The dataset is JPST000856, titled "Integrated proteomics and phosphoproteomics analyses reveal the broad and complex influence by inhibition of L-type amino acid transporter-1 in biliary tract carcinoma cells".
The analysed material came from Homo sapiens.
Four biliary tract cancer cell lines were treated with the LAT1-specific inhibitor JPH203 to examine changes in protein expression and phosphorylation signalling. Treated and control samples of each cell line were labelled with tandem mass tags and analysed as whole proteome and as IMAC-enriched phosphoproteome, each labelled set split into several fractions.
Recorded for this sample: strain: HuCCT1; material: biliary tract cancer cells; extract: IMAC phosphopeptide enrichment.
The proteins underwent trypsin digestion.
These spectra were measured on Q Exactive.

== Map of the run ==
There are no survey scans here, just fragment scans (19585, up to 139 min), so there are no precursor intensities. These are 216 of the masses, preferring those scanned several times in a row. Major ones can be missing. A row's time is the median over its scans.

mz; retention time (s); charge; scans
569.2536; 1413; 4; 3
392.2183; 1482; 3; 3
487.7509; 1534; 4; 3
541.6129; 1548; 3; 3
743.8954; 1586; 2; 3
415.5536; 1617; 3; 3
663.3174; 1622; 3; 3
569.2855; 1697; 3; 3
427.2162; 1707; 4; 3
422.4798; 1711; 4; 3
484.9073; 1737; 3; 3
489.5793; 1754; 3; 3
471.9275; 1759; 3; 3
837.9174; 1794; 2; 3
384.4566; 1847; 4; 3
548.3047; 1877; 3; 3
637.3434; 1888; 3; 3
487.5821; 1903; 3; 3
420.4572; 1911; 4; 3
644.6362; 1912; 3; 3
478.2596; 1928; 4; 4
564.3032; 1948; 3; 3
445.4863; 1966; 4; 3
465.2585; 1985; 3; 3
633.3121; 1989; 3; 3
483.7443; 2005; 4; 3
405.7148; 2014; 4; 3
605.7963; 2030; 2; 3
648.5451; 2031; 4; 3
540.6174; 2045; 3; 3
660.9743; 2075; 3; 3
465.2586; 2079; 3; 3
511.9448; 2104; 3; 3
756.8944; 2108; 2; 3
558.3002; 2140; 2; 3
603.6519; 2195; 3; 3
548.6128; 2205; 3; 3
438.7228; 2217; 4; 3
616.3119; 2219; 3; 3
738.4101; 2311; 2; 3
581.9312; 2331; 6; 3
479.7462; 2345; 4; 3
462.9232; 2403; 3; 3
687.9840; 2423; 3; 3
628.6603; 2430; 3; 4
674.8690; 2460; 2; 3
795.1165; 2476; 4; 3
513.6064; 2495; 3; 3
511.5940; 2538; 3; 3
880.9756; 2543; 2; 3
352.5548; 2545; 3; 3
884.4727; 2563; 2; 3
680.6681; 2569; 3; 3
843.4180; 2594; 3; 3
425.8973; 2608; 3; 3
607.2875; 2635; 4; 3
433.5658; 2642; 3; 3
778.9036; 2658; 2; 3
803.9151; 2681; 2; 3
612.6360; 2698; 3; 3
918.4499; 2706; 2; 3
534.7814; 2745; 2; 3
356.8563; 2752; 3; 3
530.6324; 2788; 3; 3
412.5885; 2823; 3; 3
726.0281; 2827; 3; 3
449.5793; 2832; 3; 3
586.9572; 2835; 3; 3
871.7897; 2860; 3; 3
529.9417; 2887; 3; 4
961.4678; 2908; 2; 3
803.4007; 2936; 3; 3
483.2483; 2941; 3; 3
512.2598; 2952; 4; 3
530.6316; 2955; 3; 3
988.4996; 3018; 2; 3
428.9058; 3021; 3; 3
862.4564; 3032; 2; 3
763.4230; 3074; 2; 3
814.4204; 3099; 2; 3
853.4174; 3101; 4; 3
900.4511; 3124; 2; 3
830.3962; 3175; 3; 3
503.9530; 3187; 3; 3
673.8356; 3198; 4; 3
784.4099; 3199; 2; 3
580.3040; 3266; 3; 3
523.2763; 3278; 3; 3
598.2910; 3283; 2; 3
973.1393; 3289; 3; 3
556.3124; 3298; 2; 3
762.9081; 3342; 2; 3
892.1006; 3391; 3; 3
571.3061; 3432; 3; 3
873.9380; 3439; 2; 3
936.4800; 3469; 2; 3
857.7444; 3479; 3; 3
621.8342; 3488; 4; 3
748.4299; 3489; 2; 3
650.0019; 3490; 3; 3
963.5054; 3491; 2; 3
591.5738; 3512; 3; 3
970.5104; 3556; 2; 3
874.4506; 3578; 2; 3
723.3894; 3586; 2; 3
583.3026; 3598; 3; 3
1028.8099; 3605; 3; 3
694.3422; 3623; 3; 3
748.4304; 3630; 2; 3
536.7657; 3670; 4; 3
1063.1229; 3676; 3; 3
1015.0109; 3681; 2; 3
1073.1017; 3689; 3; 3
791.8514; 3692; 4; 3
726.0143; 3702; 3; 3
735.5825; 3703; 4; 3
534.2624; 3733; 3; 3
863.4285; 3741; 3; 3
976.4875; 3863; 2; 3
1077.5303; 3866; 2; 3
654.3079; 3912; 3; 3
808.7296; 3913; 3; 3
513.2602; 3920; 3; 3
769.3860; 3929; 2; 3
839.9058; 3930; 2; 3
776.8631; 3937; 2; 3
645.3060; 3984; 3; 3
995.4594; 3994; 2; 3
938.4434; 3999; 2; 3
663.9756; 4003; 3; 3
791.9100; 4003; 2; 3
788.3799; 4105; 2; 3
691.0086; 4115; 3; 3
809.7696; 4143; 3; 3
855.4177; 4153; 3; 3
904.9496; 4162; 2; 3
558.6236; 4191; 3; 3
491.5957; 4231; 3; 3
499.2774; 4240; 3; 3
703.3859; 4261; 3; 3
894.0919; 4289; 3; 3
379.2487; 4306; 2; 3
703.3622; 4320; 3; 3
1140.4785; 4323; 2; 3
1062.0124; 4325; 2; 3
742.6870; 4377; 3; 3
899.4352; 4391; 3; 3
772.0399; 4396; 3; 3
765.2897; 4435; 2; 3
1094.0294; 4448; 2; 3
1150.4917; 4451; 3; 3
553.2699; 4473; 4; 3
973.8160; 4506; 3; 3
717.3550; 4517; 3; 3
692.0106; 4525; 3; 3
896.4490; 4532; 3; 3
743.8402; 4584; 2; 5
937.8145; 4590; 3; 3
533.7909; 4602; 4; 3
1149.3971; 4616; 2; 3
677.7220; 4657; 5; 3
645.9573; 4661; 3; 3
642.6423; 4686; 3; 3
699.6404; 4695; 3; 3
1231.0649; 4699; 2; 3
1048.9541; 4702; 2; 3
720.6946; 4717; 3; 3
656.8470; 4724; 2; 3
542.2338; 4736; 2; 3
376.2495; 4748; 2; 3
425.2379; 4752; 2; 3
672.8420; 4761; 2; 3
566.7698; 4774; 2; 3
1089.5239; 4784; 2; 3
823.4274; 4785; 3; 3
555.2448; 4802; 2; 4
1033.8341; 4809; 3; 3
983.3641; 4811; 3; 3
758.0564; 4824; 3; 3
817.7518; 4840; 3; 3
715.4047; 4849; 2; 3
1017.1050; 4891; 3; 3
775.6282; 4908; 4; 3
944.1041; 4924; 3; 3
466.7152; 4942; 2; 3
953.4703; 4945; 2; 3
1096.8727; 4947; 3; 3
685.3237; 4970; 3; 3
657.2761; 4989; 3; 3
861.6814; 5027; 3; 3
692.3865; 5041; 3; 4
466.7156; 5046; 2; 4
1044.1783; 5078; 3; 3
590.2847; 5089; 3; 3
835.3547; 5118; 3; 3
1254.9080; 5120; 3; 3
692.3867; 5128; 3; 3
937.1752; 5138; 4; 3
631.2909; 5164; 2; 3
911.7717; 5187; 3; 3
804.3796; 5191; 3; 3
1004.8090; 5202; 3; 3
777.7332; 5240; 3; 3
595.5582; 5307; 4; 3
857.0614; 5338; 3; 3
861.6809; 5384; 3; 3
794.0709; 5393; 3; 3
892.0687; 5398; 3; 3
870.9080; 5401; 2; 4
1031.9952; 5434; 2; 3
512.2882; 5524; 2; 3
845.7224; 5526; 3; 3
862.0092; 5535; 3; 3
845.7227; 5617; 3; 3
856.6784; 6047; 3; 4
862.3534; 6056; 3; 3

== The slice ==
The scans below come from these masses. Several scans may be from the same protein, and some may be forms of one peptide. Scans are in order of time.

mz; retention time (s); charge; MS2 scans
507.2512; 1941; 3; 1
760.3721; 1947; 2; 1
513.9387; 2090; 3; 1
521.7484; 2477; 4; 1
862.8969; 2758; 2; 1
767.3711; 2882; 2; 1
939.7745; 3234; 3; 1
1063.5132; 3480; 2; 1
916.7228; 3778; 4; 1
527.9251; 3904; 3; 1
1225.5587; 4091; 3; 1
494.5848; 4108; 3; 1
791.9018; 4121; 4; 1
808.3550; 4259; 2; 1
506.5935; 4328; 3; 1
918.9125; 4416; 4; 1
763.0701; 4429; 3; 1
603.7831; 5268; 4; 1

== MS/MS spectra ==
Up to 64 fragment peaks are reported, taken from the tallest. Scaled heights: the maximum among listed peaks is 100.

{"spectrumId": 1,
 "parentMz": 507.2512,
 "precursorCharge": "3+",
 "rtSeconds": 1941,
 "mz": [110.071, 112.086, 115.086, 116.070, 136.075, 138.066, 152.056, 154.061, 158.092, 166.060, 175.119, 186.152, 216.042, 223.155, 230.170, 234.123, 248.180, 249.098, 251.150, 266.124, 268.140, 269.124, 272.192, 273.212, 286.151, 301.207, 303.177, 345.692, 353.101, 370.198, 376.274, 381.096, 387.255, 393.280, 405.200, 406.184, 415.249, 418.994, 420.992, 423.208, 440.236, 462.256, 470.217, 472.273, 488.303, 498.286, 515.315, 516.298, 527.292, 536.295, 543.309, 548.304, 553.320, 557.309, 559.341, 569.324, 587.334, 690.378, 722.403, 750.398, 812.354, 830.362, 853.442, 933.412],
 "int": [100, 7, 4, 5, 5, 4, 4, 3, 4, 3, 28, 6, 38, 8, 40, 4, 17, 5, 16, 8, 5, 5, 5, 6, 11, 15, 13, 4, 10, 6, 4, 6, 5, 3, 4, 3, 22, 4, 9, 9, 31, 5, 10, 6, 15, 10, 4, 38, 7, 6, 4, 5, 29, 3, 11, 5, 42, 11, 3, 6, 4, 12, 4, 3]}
Peak labels: 175.119 [y1 +R], 303.177 [y2 +Q], 440.236 [y3 +H], 553.320 [y4 +L], 690.378 [y5 +H], 345.692 [y5²⁺], 933.412 [y6 +Y[Phospho]], 301.207 [b1 +[TMT6plex]-A], 415.249 [b2 +N], 516.298 [b3 +T], 587.334 [b4 +A], 830.362 [b5 +Y[Phospho]], 158.092 [y1-NH3], 286.151 [y2-NH3], 423.208 [y3-NH3], 536.295 [y4-NH3], 498.286 [b3-H2O], 569.324 [b4-H2O], 812.354 [b5-H2O], 273.212 [a1], 387.255 [a2], 488.303 [a3], 559.341 [a4], 223.155 [internal-HL-CO], 251.150 [internal-HL], 266.124 [internal-HQ], 353.101 [internal-Y[Phospho]H-CO], 381.096 [internal-Y[Phospho]H], 110.071 [immonium H], 112.086 [immonium R-NH3], 136.075 [immonium Y], 216.042 [immonium Y(ph)], 230.170 [whole tag]
Likeliest peptide: [TMT6plex]-ANTAY[Phospho]HLHQR
Reliability: 0.99
Source protein: Erbin (ERBIN, Q96RT1)

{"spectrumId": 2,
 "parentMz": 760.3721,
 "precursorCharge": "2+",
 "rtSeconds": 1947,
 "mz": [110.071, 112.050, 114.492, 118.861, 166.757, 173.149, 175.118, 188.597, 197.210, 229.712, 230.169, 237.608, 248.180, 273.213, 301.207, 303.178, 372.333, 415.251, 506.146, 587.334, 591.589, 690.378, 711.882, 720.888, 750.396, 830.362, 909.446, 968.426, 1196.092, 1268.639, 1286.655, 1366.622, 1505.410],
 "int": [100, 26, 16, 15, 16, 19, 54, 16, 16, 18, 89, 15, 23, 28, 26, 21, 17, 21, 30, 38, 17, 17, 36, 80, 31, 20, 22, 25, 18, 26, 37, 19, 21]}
The same neutral mass as scan 1, at another charge and at about the same time. Recurring here: scan 1's b1, b2, b4, b5, y1, y2 and y5.
Peak labels: 175.118 [y1 +R], 303.178 [y2 +Q], 690.378 [y5 +HLH], 301.207 [b1 +[TMT6plex]-A], 415.251 [b2 +N], 587.334 [b4 +TA], 830.362 [b5 +Y[Phospho]], 273.213 [a1], 110.071 [immonium H], 230.169 [whole tag]
Likeliest peptide: [TMT6plex]-ANTAY[Phospho]HLHQR
Reliability: 0.98
Source protein: Erbin (ERBIN, Q96RT1)

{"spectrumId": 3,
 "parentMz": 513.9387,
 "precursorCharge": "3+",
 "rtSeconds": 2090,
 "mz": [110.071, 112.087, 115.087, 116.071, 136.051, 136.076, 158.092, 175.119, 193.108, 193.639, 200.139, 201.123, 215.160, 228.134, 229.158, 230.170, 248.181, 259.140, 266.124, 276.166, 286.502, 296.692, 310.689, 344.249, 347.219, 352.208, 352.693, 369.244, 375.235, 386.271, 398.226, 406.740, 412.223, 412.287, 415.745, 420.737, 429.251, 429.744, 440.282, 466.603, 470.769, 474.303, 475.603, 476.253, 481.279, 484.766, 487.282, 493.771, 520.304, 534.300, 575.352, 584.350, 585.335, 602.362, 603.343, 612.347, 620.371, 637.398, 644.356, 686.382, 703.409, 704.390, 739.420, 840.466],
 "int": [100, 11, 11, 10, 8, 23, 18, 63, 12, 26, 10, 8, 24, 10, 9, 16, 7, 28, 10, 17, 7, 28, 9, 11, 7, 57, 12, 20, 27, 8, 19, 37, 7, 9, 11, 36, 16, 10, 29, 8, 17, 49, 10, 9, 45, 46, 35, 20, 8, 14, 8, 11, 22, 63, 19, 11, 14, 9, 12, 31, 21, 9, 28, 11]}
Peak labels: 175.119 [y1 +R], 276.166 [y2 +T], 375.235 [y3 +V], 474.303 [y4 +V], 602.362 [y5 +Q], 739.420 [y6 +H], 386.271 [b1 +[TMT6plex]-R], 193.639 [b1²⁺], 229.158 [b2²⁺ +A], 620.371 [b3 +Y], 310.689 [b3²⁺], 158.092 [y1-NH3], 259.140 [y2-NH3], 584.350 [y5-H2O], 585.335 [y5-NH3], 440.282 [b2-NH3], 603.343 [b3-NH3], 703.409 [b4-H3PO4], 352.208 [b4-H3PO4²⁺], 840.466 [b5-H3PO4], 420.737 [b5-H3PO4²⁺], 484.766 [b6-H3PO4²⁺], 534.300 [b7-H3PO4²⁺], 481.279 [prec-H3PO4³⁺], 200.139 [internal-QV-CO], 201.123 [internal-VT], 228.134 [internal-QV], 266.124 [internal-HQ], 110.071 [immonium H], 112.087 [immonium R-NH3], 136.076 [immonium Y], 230.170 [whole tag]
Likeliest peptide: [TMT6plex]-RAYT[Phospho]HQVVTR
Reliability: 0.99
Source protein: Cyclin-dependent kinase 7 (CDK7, P50613)

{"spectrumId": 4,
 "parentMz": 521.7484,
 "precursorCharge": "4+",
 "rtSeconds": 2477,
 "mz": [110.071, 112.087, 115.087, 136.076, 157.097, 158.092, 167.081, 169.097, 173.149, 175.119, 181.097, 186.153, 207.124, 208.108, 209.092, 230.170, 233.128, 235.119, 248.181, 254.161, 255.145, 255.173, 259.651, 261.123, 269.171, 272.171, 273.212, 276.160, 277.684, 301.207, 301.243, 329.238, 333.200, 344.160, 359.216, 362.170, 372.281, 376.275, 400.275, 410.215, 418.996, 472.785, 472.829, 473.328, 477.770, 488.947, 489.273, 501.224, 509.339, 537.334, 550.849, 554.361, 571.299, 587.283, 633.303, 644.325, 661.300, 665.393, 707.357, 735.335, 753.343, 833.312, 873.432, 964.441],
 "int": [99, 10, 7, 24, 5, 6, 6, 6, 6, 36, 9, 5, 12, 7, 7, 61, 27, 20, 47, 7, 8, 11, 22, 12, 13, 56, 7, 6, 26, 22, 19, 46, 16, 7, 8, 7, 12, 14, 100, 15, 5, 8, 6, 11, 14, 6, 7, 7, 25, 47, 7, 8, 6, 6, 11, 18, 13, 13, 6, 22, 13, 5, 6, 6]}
Peak labels: 175.119 [y1 +R], 272.171 [y2 +P], 833.312 [y6], 329.238 [b1 +[TMT6plex]-V], 400.275 [b2 +A], 537.334 [b3 +H], 269.171 [b3²⁺], 665.393 [b4 +Q], 333.200 [b4²⁺], 158.092 [y1-NH3], 254.161 [y2-H2O], 255.145 [y2-NH3], 501.224 [y4-H3PO4], 735.335 [y6-H3PO4], 964.441 [y8-H3PO4], 301.243 [a1], 372.281 [a2], 509.339 [a3], 207.124 [internal-PH-CO], 233.128 [internal-PY-CO], 235.119 [internal-PH], 261.123 [internal-PY], 344.160 [internal-PYT-H2O], 362.170 [internal-PYT], 587.283 [internal-PPYTQ], 110.071 [immonium H], 112.087 [immonium R-NH3], 136.076 [immonium Y], 230.170 [whole tag]
Likeliest peptide: [TMT6plex]-VAHQPPYTQPHC[Carbamidomethyl]S[Phospho]PR
Reliability: 0.99
Source protein: Erbin (ERBIN, Q96RT1)

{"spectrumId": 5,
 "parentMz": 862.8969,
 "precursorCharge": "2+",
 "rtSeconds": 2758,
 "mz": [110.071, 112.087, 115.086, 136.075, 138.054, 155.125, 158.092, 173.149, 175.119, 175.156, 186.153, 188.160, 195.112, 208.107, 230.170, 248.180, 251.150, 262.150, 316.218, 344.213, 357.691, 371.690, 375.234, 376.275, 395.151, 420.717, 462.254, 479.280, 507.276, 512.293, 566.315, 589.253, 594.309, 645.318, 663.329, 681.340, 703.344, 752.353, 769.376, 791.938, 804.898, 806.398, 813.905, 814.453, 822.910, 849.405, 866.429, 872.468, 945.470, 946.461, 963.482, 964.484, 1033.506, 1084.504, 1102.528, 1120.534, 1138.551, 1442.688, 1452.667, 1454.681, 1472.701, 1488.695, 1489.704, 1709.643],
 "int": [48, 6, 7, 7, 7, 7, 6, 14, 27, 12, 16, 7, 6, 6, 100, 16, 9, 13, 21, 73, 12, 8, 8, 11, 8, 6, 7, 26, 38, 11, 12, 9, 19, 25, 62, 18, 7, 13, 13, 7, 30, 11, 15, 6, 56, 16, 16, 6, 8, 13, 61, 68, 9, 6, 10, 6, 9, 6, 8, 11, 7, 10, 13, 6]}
Peak labels: 175.119 [y1 +R], 262.150 [y2 +S], 375.234 [y3 +L], 512.293 [y4 +H], 769.376 [y6 +PC[Carbamidomethyl]], 866.429 [y7 +P], 963.482 [y8 +P], 344.213 [b1 +[TMT6plex]-N], 507.276 [b2 +Y], 158.092 [y1-NH3], 752.353 [y6-NH3], 849.405 [y7-NH3], 945.470 [y8-H2O], 946.461 [y8-NH3], 663.329 [b4-H3PO4], 316.218 [a1], 479.280 [a2], 195.112 [internal-PP], 251.150 [internal-HL], 395.151 [internal-PC[Carbamidomethyl]H], 589.253 [internal-PPPC[Carbamidomethyl]H], 110.071 [immonium H], 112.087 [immonium R-NH3], 136.075 [immonium Y], 230.170 [whole tag], 964.484 [y8+i]
Likeliest peptide: [TMT6plex]-NYS[Phospho]SPPPC[Carbamidomethyl]HLSR at M+1
Reliability: 0.90

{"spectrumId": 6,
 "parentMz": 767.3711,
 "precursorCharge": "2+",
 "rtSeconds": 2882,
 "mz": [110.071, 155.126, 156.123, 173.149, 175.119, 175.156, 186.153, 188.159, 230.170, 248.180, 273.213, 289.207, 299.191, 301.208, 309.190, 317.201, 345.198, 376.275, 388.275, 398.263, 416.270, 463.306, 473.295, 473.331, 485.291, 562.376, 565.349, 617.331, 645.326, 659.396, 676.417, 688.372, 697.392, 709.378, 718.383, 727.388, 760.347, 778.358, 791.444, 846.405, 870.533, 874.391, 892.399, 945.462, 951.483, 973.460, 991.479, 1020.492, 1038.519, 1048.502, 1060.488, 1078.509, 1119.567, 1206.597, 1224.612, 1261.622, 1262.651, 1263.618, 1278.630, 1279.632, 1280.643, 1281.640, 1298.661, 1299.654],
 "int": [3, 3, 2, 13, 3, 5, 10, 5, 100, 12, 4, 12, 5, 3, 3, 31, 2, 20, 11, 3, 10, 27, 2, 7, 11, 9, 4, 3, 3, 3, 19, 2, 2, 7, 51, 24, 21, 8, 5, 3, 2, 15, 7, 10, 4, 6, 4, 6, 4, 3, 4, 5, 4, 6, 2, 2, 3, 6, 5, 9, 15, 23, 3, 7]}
Peak labels: 376.275 [y1 +K[TMT6plex]], 463.306 [y2 +S], 562.376 [y3 +V], 676.417 [y4 +N], 791.444 [y5 +D], 951.483 [y6 +C[Carbamidomethyl]], 317.201 [b1 +[TMT6plex]-S], 416.270 [b2 +V], 659.396 [y4-NH3], 1020.492 [y7-H3PO4], 1119.567 [y8-H3PO4], 398.263 [b2-H2O], 485.291 [b3-H3PO4], 645.326 [b4-H3PO4], 760.347 [b5-H3PO4], 874.391 [b6-H3PO4], 973.460 [b7-H3PO4], 1060.488 [b8-H3PO4], 289.207 [a1], 388.275 [a2], 718.383 [prec-H3PO4²⁺], 230.170 [whole tag]
Likeliest peptide: [TMT6plex]-SVS[Phospho]C[Carbamidomethyl]DNVSK[TMT6plex]
Reliability: 0.99
Source protein: Integrator complex subunit 12 (INTS12, Q96CB8)

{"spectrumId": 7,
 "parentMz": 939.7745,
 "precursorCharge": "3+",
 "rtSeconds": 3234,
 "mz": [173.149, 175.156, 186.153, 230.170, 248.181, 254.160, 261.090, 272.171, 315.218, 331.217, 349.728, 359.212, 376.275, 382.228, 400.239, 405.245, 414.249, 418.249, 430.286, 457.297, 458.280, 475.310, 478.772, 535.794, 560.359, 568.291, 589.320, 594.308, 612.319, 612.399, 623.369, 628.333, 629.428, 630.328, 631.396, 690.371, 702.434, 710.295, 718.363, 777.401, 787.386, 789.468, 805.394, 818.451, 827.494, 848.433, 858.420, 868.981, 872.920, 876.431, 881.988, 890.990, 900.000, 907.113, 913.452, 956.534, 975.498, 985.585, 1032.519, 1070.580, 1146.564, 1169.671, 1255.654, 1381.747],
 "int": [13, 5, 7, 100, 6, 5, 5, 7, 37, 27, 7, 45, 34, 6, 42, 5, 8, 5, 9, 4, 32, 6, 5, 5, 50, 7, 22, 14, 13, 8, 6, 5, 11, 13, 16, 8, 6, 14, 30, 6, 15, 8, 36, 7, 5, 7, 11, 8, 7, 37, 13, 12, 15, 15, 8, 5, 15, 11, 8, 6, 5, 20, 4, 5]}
Peak labels: 376.275 [y1 +K[TMT6plex]], 629.428 [y3 +PR], 315.218 [y3²⁺], 359.212 [b1 +[TMT6plex]-E], 458.280 [b2 +V], 589.320 [b3 +M], 718.363 [b4 +E], 805.394 [b5 +S], 876.431 [b6 +A], 975.498 [b7 +V], 1032.519 [b8 +G], 1146.564 [b9 +N], 612.399 [y3-NH3], 349.728 [y4-H3PO4²⁺], 827.494 [y5-H3PO4], 414.249 [y5-H3PO4²⁺], 956.534 [y6-H3PO4], 478.772 [y6-H3PO4²⁺], 1070.580 [y7-H3PO4], 535.794 [y7-H3PO4²⁺], 1255.654 [y9-H3PO4], 628.333 [y9-H3PO4²⁺], 872.920 [y15-H3PO4²⁺], 787.386 [b5-H2O], 858.420 [b6-H2O], 331.217 [a1], 430.286 [a2], 690.371 [a4], 777.401 [a5], 848.433 [a6], 907.113 [prec-H3PO4³⁺], 254.160 [internal-PR], 261.090 [internal-ME], 230.170 [whole tag]
Likeliest peptide: [TMT6plex]-EVMESAVGNSSGSGQNEES[Phospho]PRK[TMT6plex]
Reliability: 0.99
Source protein: F-box only protein 28 (FBXO28, Q9NVF7)

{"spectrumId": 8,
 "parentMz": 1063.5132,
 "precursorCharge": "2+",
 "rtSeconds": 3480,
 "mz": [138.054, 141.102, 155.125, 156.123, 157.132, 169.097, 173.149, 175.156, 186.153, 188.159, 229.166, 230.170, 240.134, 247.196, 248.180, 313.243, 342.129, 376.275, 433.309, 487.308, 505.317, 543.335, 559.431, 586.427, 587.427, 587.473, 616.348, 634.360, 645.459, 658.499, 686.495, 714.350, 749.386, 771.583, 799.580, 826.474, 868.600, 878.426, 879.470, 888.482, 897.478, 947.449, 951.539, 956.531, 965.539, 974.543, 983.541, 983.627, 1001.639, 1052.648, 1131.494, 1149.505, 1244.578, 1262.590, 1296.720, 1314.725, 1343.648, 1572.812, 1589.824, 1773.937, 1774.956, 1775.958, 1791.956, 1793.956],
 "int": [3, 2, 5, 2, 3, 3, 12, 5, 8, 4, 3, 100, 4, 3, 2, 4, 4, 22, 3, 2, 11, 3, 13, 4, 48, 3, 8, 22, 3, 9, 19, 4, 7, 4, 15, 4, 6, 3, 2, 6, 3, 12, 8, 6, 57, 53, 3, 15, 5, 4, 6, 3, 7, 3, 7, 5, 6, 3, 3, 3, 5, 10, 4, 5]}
Peak labels: 376.275 [y1 +K[TMT6plex]], 505.317 [y2 +E], 634.360 [y3 +E], 749.386 [y4 +D], 878.426 [y5 +E], 587.427 [b1 +[TMT6plex]-K[TMT6plex]], 686.495 [b2 +V], 799.580 [b3 +L], 487.308 [y2-H2O], 616.348 [y3-H2O], 947.449 [y6-H3PO4], 868.600 [b4-H3PO4], 983.627 [b5-H3PO4], 559.431 [a1], 658.499 [a2], 771.583 [a3], 230.170 [whole tag]
Likeliest peptide: [TMT6plex]-K[TMT6plex]VLS[Phospho]DS[Phospho]EDEEK[TMT6plex]
Reliability: 0.99
Source protein: PH-interacting protein (PHIP, Q8WWQ0)

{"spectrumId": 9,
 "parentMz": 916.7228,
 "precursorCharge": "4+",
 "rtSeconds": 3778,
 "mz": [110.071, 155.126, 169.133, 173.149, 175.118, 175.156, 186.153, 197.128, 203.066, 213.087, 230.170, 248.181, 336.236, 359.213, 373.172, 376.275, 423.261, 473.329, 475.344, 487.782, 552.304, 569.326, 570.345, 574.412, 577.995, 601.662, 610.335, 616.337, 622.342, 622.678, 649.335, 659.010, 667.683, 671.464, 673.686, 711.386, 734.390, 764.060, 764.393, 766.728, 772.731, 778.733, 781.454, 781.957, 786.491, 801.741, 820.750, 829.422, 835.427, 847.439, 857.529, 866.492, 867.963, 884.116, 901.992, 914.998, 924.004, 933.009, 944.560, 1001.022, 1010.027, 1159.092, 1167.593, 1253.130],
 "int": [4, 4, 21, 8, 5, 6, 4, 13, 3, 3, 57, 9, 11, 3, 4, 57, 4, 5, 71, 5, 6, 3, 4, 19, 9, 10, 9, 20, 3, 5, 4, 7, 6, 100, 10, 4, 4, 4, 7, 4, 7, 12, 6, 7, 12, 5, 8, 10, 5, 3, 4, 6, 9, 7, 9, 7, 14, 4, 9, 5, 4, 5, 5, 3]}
Peak labels: 376.275 [y1 +K[TMT6plex]], 475.344 [y2 +V], 574.412 [y3 +V], 671.464 [y4 +P], 336.236 [y4²⁺], 786.491 [y5 +D], 857.529 [y6 +A], 944.560 [y7 +S], 359.213 [b1 +[TMT6plex]-E], 423.261 [b3²⁺ +K[TMT6plex]E], 487.782 [b4²⁺ +E], 552.304 [b5²⁺ +E], 781.454 [b7²⁺ +TK[TMT6plex]], 866.492 [b9-H3PO4²⁺], 924.004 [b10-H3PO4²⁺], 1010.027 [b12-H3PO4²⁺], 1167.593 [b15-H3PO4²⁺], 169.133 [internal-PV-CO], 197.128 [internal-PV], 203.066 [internal-SN[Deamidated]], 213.087 [internal-DP], 373.172 [internal-GDLS], 230.170 [whole tag], 781.957 [b7²⁺+i]
Likeliest peptide: [TMT6plex]-EK[TMT6plex]EEETK[TMT6plex]T[Phospho]SN[Deamidated]GDLSDSTVSADPVVK[TMT6plex] at M+1
Reliability: 0.90
Source protein: WASH complex subunit 4 (WASHC4, Q2M389)

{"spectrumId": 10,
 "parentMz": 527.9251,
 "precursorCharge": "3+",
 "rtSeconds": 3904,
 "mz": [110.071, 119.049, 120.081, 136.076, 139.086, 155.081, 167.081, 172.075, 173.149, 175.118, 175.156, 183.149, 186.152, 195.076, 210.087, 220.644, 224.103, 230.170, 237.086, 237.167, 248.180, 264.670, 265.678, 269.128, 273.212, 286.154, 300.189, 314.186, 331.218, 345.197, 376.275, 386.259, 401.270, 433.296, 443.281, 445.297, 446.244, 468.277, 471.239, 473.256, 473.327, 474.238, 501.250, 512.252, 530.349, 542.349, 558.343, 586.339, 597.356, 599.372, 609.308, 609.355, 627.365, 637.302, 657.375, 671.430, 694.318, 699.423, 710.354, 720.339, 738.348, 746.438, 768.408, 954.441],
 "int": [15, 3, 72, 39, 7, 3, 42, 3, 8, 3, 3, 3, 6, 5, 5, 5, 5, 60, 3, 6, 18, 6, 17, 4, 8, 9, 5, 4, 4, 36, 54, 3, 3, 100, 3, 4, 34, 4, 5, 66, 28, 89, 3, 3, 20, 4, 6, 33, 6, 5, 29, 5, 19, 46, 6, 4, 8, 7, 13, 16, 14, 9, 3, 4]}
Peak labels: 376.275 [y1 +K[TMT6plex]], 433.296 [y2 +G], 530.349 [y3 +P], 265.678 [y3²⁺], 345.197 [b1 +[TMT6plex]-D], 474.238 [b2 +E], 637.302 [b3 +Y], 738.348 [b4 +T], 599.372 [y4-H3PO4], 300.189 [y4-H3PO4²⁺], 746.438 [y5-H3PO4], 720.339 [b4-H2O], 954.441 [b6-H3PO4], 446.244 [a2], 609.308 [a3], 710.354 [a4], 155.081 [internal-PG], 120.081 [immonium F], 136.076 [immonium Y], 230.170 [whole tag]
Likeliest peptide: [TMT6plex]-DEYTFS[Phospho]PGK[TMT6plex]
Reliability: 0.99
Source protein: DNA topoisomerase 2-beta (TOP2B, Q02880)

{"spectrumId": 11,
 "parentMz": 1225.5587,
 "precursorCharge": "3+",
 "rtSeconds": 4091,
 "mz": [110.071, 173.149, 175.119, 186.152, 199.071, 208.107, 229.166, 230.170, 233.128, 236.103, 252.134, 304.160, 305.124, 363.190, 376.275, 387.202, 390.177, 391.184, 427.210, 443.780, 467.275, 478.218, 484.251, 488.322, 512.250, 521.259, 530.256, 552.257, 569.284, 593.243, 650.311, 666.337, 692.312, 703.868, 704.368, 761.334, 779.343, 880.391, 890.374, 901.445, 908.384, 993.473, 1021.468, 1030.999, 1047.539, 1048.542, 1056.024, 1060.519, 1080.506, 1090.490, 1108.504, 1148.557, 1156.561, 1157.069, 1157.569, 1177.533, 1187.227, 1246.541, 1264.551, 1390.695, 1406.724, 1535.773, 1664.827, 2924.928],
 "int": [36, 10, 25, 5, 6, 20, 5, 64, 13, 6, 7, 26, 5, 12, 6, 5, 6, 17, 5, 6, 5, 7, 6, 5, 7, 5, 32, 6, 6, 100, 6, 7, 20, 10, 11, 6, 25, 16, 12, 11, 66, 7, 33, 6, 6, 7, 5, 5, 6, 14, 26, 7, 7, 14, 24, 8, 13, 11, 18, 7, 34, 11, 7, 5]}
Peak labels: 175.119 [y1 +R], 304.160 [y2 +E], 530.256 [y4 +PE], 1047.539 [y6 +C[Carbamidomethyl]K[TMT6plex]], 1406.724 [y9 +PYV], 703.868 [y9²⁺], 1535.773 [y10 +E], 1030.999 [y14²⁺], 1156.561 [y17²⁺ +PPG], 512.250 [y4-H2O], 252.134 [internal-PPG], 552.257 [internal-PGPYH], 110.071 [immonium H], 230.170 [whole tag], 704.368 [y9²⁺+i], 1048.542 [y6+i], 1157.069 [y17²⁺+i], 1157.569 [y17²⁺+2i]
Likeliest peptide: [TMT6plex]-C[Carbamidomethyl]SDVSELSSS[Phospho]PPGPYHQEPYVC[Carbamidomethyl]K[TMT6plex]PEER at M+2
Reliability: 0.50
Other contenders: [TMT6plex]-C[Carbamidomethyl]SDVSELSSSPPGPY[Phospho]HQEPYVC[Carbamidomethyl]K[TMT6plex]PEER at M+2 (0.15); [TMT6plex]-C[Carbamidomethyl]SDVSELSS[Phospho]SPPGPYHQEPYVC[Carbamidomethyl]K[TMT6plex]PEER at M+2 (0.10); [TMT6plex]-C[Carbamidomethyl]SDVSELS[Phospho]SSPPGPYHQEPYVC[Carbamidomethyl]K[TMT6plex]PEER at M+2 (0.05)
The peaks do not settle the modification site.
Source protein: 5'-AMP-activated protein kinase subunit beta-1 (PRKAB1, Q9Y478)

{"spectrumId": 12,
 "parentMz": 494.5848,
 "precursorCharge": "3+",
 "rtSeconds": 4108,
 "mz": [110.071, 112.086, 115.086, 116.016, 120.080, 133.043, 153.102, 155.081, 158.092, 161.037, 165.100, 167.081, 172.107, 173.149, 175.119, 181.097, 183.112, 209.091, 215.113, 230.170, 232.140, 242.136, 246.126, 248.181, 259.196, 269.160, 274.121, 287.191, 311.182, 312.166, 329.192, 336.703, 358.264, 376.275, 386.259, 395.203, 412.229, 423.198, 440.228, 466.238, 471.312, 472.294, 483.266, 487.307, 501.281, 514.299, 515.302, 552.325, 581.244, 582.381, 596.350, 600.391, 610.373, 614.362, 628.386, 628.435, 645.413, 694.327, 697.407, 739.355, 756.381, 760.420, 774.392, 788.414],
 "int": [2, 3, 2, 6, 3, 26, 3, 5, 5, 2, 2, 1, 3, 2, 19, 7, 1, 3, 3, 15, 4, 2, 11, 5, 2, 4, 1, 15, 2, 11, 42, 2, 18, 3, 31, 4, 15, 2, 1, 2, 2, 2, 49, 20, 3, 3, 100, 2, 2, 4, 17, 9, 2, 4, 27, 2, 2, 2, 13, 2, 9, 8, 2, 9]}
Peak labels: 175.119 [y1 +R], 232.140 [y2 +G], 329.192 [y3 +P], 165.100 [y3²⁺], 581.244 [y5 +AT[Phospho]], 694.327 [y6 +I], 287.191 [b1 +[TMT6plex]-G], 386.259 [b2 +V], 515.302 [b3 +E], 628.386 [b4 +I], 788.414 [b5 +C[Carbamidomethyl]], 158.092 [y1-NH3], 215.113 [y2-NH3], 311.182 [y3-H2O], 312.166 [y3-NH3], 412.229 [y4-H3PO4], 483.266 [y5-H3PO4], 242.136 [y5-H3PO4²⁺], 596.350 [y6-H3PO4], 756.381 [y7-H3PO4], 610.373 [b4-H2O], 259.196 [a1], 358.264 [a2], 487.307 [a3], 600.391 [a4], 760.420 [a5], 155.081 [internal-PG], 246.126 [internal-IC[Carbamidomethyl]-CO], 274.121 [internal-IC[Carbamidomethyl]], 112.086 [immonium R-NH3], 133.043 [immonium C(cam)], 230.170 [whole tag]
Likeliest peptide: [TMT6plex]-GVEIC[Carbamidomethyl]IAT[Phospho]PGR
Reliability: 0.99
Source protein: Probable ATP-dependent RNA helicase DDX5 (DDX5, P17844) (or a close relative)

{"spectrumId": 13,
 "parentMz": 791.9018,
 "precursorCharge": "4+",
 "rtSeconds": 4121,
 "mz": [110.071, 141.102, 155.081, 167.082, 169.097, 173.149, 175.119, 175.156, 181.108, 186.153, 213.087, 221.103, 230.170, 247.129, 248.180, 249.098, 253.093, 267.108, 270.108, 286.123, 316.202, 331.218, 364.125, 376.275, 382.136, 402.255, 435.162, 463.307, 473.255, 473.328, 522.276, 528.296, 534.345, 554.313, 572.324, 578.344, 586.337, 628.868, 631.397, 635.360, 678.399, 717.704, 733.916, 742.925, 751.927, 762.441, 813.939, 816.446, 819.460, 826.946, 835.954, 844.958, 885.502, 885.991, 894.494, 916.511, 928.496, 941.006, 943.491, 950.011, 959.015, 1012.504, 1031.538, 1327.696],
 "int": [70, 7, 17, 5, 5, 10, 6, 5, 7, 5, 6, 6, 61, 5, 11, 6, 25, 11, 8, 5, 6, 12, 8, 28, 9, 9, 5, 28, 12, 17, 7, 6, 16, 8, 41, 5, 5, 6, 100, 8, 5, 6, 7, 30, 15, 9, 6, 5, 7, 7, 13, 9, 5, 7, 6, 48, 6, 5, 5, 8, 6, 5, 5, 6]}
Peak labels: 376.275 [y1 +K[TMT6plex]], 463.307 [y2 +S], 534.345 [y3 +A], 631.397 [y4 +P], 316.202 [y4²⁺], 762.441 [y5 +M], 819.460 [y6 +G], 916.511 [y7 +P], 1031.538 [y8 +D], 331.218 [b1 +[TMT6plex]-T], 402.255 [b2 +A], 572.324 [b4-H3PO4], 578.344 [b7-H3PO4²⁺], 628.868 [b8-H3PO4²⁺], 678.399 [b9-H3PO4²⁺], 742.925 [b10-H3PO4²⁺], 835.954 [b12-H3PO4²⁺], 950.011 [b14-H3PO4²⁺], 141.102 [internal-PA-CO], 155.081 [internal-PG], 169.097 [internal-PA], 213.087 [internal-DP], 249.098 [internal-EH-H2O], 253.093 [internal-HD], 267.108 [internal-EH], 270.108 [internal-DPG], 286.123 [internal-PGM], 364.125 [internal-EHD-H2O], 382.136 [internal-EHD], 110.071 [immonium H], 230.170 [whole tag]
Likeliest peptide: [TMT6plex]-TATS[Phospho]PK[TMT6plex]ETVEEGVEHDPGMPASK[TMT6plex]
Reliability: 0.70
Other contenders: [TMT6plex]-TAT[Phospho]SPK[TMT6plex]ETVEEGVEHDPGMPASK[TMT6plex] (0.30)
The peaks do not settle the modification site.
Source protein: Histone-lysine N-methyltransferase, H3 lysine-36 specific (NSD1, Q96L73)

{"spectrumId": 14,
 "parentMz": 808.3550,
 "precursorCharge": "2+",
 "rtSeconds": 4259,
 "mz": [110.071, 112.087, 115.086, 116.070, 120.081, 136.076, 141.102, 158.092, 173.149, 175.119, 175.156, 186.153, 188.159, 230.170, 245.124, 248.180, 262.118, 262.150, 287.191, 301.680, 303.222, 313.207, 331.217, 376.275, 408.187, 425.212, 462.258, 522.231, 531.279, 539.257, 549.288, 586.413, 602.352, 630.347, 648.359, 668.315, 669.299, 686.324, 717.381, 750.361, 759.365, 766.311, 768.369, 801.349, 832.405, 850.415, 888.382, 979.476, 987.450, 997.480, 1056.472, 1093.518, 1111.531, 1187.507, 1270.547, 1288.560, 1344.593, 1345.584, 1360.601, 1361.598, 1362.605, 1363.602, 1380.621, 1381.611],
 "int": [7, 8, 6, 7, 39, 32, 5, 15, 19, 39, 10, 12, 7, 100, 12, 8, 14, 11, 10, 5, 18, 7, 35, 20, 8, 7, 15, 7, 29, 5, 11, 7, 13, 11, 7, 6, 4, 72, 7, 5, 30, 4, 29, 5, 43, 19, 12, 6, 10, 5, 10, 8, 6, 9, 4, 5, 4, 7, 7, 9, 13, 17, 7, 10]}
Peak labels: 175.119 [y1 +R], 262.150 [y2 +S], 425.212 [y3 +Y], 539.257 [y4 +N], 686.324 [y5 +F], 801.349 [y6 +D], 888.382 [y7 +S], 987.450 [y8 +V], 331.217 [b1 +[TMT6plex]-T], 462.258 [b2 +M], 158.092 [y1-NH3], 245.124 [y2-NH3], 408.187 [y3-NH3], 522.231 [y4-NH3], 668.315 [y5-H2O], 669.299 [y5-NH3], 1056.472 [y9-H3PO4], 1187.507 [y10-H3PO4], 531.279 [b3-H3PO4], 630.347 [b4-H3PO4], 717.381 [b5-H3PO4], 832.405 [b6-H3PO4], 979.476 [b7-H3PO4], 1093.518 [b8-H3PO4], 303.222 [a1], 759.365 [prec-H3PO4²⁺], 262.118 [internal-FN], 112.087 [immonium R-NH3], 120.081 [immonium F], 136.076 [immonium Y], 230.170 [whole tag]
Likeliest peptide: [TMT6plex]-TMS[Phospho]VSDFNYSR
Reliability: 0.80
Other contenders: [TMT6plex]-TMSVS[Phospho]DFNYSR (0.15)
The peaks do not settle the modification site.
Source protein: Erbin (ERBIN, Q96RT1)

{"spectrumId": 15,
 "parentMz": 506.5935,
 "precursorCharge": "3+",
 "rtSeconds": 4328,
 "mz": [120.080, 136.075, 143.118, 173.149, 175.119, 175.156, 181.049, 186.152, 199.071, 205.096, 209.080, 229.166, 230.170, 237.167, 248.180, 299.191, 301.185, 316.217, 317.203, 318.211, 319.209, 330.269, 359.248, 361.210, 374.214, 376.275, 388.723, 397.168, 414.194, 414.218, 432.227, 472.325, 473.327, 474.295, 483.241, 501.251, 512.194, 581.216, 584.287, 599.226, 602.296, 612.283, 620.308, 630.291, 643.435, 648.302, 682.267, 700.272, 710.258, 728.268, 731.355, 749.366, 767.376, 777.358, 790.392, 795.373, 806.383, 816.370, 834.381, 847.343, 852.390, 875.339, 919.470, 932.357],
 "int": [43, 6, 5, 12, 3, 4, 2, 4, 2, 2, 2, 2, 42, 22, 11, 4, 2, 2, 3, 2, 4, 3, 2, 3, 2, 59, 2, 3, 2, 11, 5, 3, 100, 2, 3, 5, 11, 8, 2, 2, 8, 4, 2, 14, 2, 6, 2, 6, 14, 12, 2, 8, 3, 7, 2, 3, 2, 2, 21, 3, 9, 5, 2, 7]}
Peak labels: 376.275 [y1 +K[TMT6plex]], 473.327 [y2 +P], 237.167 [y2²⁺], 643.435 [y4 +GI], 397.168 [b1 +[TMT6plex]-S[Phospho]], 512.194 [b2 +D], 599.226 [b3 +S], 728.268 [b4 +E], 875.339 [b5 +F], 932.357 [b6 +G], 359.248 [y1-NH3], 414.218 [b2-H3PO4], 501.251 [b3-H3PO4], 581.216 [b3-H2O], 630.291 [b4-H3PO4], 710.258 [b4-H2O], 777.358 [b5-H3PO4], 834.381 [b6-H3PO4], 700.272 [a4], 847.343 [a5], 205.096 [internal-FG], 120.080 [immonium F], 230.170 [whole tag]
Likeliest peptide: [TMT6plex]-S[Phospho]DSEFGIPK[TMT6plex]
Reliability: 0.95
Source protein: DNA topoisomerase 2-beta (TOP2B, Q02880)

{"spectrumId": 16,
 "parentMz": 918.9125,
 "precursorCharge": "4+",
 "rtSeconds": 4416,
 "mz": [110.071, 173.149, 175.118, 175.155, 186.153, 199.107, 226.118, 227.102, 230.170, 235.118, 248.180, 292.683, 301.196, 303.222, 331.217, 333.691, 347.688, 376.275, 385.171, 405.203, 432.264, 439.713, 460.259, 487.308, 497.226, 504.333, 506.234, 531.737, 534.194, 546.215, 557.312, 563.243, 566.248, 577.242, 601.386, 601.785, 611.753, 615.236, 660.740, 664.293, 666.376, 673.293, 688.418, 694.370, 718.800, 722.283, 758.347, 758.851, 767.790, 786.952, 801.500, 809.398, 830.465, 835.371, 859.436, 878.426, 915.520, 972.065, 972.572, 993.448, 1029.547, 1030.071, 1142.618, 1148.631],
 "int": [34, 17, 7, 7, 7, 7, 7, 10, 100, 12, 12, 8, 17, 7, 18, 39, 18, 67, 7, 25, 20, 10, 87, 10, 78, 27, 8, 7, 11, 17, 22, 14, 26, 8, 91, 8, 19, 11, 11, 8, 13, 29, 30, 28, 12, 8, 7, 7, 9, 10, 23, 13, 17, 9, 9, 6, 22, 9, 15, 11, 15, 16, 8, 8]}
Peak labels: 376.275 [y1 +K[TMT6plex]], 504.333 [y2 +Q], 601.386 [y3 +P], 301.196 [y3²⁺], 688.418 [y4 +S], 801.500 [y5 +L], 331.217 [b1 +[TMT6plex]-T], 460.259 [b2 +E], 557.312 [b3 +P], 694.370 [b4 +H], 347.688 [b4²⁺], 809.398 [b5 +D], 405.203 [b5²⁺], 546.215 [b7²⁺ +S[Phospho]D], 487.308 [y2-NH3], 292.683 [y3-NH3²⁺], 786.952 [y10-H3PO4²⁺], 830.465 [y11-H3PO4²⁺], 915.520 [y13-H3PO4²⁺], 972.065 [y14-H3PO4²⁺], 878.426 [b6-H3PO4], 439.713 [b6-H3PO4²⁺], 993.448 [b7-H3PO4], 497.226 [b7-H3PO4²⁺], 577.242 [b8-H3PO4²⁺], 660.740 [b9-H3PO4²⁺], 767.790 [b11-H3PO4²⁺], 303.222 [a1], 432.264 [a2], 666.376 [a4], 199.107 [internal-EP-CO], 226.118 [internal-PQ], 227.102 [internal-EP], 235.118 [internal-PH], 110.071 [immonium H], 230.170 [whole tag], 972.572 [y14-H3PO4²⁺+i]
Likeliest peptide: [TMT6plex]-TEPHDS[Phospho]DC[Carbamidomethyl]S[Phospho]VDLGISK[TMT6plex]S[Phospho]TEDLSPQK[TMT6plex]
Reliability: 0.50
Other contenders: [TMT6plex]-TEPHDS[Phospho]DC[Carbamidomethyl]S[Phospho]VDLGISK[TMT6plex]ST[Phospho]EDLSPQK[TMT6plex] (0.35); [TMT6plex]-TEPHDS[Phospho]DC[Carbamidomethyl]S[Phospho]VDLGIS[Phospho]K[TMT6plex]STEDLSPQK[TMT6plex] (0.10)
The peaks do not settle the modification site.
Source protein: Erbin (ERBIN, Q96RT1)

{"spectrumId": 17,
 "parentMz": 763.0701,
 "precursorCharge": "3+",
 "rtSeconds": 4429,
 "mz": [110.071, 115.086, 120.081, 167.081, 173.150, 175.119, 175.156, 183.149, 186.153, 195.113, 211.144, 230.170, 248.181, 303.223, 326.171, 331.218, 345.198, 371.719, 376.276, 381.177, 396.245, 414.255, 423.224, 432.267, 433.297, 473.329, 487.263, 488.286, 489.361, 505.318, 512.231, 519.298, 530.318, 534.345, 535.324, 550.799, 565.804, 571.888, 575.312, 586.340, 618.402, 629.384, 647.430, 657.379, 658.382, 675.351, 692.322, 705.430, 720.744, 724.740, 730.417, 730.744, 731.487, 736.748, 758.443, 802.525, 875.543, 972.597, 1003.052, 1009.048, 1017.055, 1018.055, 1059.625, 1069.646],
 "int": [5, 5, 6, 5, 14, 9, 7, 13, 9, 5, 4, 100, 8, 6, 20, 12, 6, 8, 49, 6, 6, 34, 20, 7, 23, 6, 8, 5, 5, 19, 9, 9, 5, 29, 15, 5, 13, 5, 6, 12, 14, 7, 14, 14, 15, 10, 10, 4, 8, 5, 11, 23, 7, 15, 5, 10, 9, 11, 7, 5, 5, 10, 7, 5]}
Peak labels: 376.276 [y1 +K[TMT6plex]], 505.318 [y2 +E], 618.402 [y3 +L], 731.487 [y4 +L], 802.525 [y5 +A], 1059.625 [y7 +QE], 530.318 [y7²⁺], 331.218 [b1 +[TMT6plex]-T], 432.267 [b2 +T], 519.298 [b3 +S], 414.255 [b2-H2O], 675.351 [b5-H3PO4], 565.804 [b9-H3PO4²⁺], 303.223 [a1], 730.417 [prec-H3PO4³⁺], 230.170 [whole tag]
Likeliest peptide: [TMT6plex]-TTSS[Phospho]SLRADQEALLEK[TMT6plex]
Reliability: 0.55
Other contenders: [TMT6plex]-TTSSS[Phospho]LRADQEALLEK[TMT6plex] (0.40)
The peaks do not settle the modification site.
Source protein: Equilibrative nucleoside transporter 3 (SLC29A3, Q9BZD2)

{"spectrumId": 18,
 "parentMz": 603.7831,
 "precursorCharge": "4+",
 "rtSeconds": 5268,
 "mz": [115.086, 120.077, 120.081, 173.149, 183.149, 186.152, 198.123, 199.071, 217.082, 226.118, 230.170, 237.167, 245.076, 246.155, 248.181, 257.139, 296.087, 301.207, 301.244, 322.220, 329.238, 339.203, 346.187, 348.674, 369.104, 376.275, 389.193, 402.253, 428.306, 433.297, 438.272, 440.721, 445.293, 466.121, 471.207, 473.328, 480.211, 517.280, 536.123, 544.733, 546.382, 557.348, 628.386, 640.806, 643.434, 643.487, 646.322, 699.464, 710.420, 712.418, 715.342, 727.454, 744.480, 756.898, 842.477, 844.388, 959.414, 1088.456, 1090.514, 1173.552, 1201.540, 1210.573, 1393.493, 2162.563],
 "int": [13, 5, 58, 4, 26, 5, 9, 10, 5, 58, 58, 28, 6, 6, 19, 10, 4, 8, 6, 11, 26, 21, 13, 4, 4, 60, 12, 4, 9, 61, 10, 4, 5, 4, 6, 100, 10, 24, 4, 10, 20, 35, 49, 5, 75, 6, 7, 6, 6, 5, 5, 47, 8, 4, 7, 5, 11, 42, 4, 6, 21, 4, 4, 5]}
Peak labels: 376.275 [y1 +K[TMT6plex]], 473.328 [y2 +P], 237.167 [y2²⁺], 643.434 [y4 +GI], 322.220 [y4²⁺], 329.238 [b1 +[TMT6plex]-V], 428.306 [b2 +V], 557.348 [b3 +E], 628.386 [b4 +A], 727.454 [b5 +V], 842.477 [b6 +N[Deamidated]], 301.244 [a1], 699.464 [a5], 120.081 [immonium F], 230.170 [whole tag]
Likeliest peptide: [TMT6plex]-VVEAVN[Deamidated]S[Phospho]DSDS[Phospho]EFGIPK[TMT6plex]
Reliability: 0.30
Other contenders: [TMT6plex]-VVEAVNS[Phospho]DS[Phospho]DSEFGIPK[TMT6plex] at M+1 (0.25); [TMT6plex]-VVEAVNS[Phospho]DSDS[Phospho]EFGIPK[TMT6plex] at M+1 (0.25); [TMT6plex]-VVEAVNSDS[Phospho]DS[Phospho]EFGIPK[TMT6plex] at M+1 (0.15)
Source protein: DNA topoisomerase 2-beta (TOP2B, Q02880)

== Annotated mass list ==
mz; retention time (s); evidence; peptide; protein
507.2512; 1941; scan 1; [TMT6plex]-ANTAY[Phospho]HLHQR; ERBIN
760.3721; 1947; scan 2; [TMT6plex]-ANTAY[Phospho]HLHQR; ERBIN
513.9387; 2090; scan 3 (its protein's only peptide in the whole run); [TMT6plex]-RAYT[Phospho]HQVVTR; CDK7 (rests on one peptide)
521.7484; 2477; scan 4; [TMT6plex]-VAHQPPYTQPHC[Carbamidomethyl]S[Phospho]PR; ERBIN
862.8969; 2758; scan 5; [TMT6plex]-NYS[Phospho]SPPPC[Carbamidomethyl]HLSR at M+1; -
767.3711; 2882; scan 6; [TMT6plex]-SVS[Phospho]C[Carbamidomethyl]DNVSK[TMT6plex]; INTS12
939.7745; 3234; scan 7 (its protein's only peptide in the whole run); [TMT6plex]-EVMESAVGNSSGSGQNEES[Phospho]PRK[TMT6plex]; FBXO28 (rests on one peptide)
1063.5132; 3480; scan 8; [TMT6plex]-K[TMT6plex]VLS[Phospho]DS[Phospho]EDEEK[TMT6plex]; PHIP
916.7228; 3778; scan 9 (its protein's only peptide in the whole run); [TMT6plex]-EK[TMT6plex]EEETK[TMT6plex]T[Phospho]SN[Deamidated]GDLSDSTVSADPVVK[TMT6plex] at M+1; WASHC4 (rests on one peptide)
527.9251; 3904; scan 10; [TMT6plex]-DEYTFS[Phospho]PGK[TMT6plex]; TOP2B
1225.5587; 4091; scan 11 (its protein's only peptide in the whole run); [TMT6plex]-C[Carbamidomethyl]SDVSELSSS[Phospho]PPGPYHQEPYVC[Carbamidomethyl]K[TMT6plex]PEER at M+2 (site uncertain); PRKAB1 (rests on one peptide)
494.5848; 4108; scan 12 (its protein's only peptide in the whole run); [TMT6plex]-GVEIC[Carbamidomethyl]IAT[Phospho]PGR; DDX5 (or a close relative) (rests on one peptide)
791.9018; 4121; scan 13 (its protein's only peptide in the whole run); [TMT6plex]-TATS[Phospho]PK[TMT6plex]ETVEEGVEHDPGMPASK[TMT6plex] (site uncertain); NSD1 (rests on one peptide)
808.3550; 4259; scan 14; [TMT6plex]-TMS[Phospho]VSDFNYSR (site uncertain); ERBIN
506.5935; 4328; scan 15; [TMT6plex]-S[Phospho]DSEFGIPK[TMT6plex]; TOP2B
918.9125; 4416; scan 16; [TMT6plex]-TEPHDS[Phospho]DC[Carbamidomethyl]S[Phospho]VDLGISK[TMT6plex]S[Phospho]TEDLSPQK[TMT6plex] (site uncertain); ERBIN
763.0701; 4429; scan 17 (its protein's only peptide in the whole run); [TMT6plex]-TTSS[Phospho]SLRADQEALLEK[TMT6plex] (site uncertain); SLC29A3 (rests on one peptide)
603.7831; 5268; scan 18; [TMT6plex]-VVEAVN[Deamidated]S[Phospho]DSDS[Phospho]EFGIPK[TMT6plex] (modification uncertain); TOP2B

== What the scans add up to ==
- Scans 1, 2, 4, 14 and 16: 4 peptides of Erbin (ERBIN, Q96RT1). These scans cover residues 836-860, 1038-1047, 1156-1166 and 1298-1312 of its 1412 residues.
- Scans 10, 15 and 18: 3 peptides of DNA topoisomerase 2-beta (TOP2B, Q02880). These scans cover residues 1419-1427 and 1516-1532 of its 1626 residues.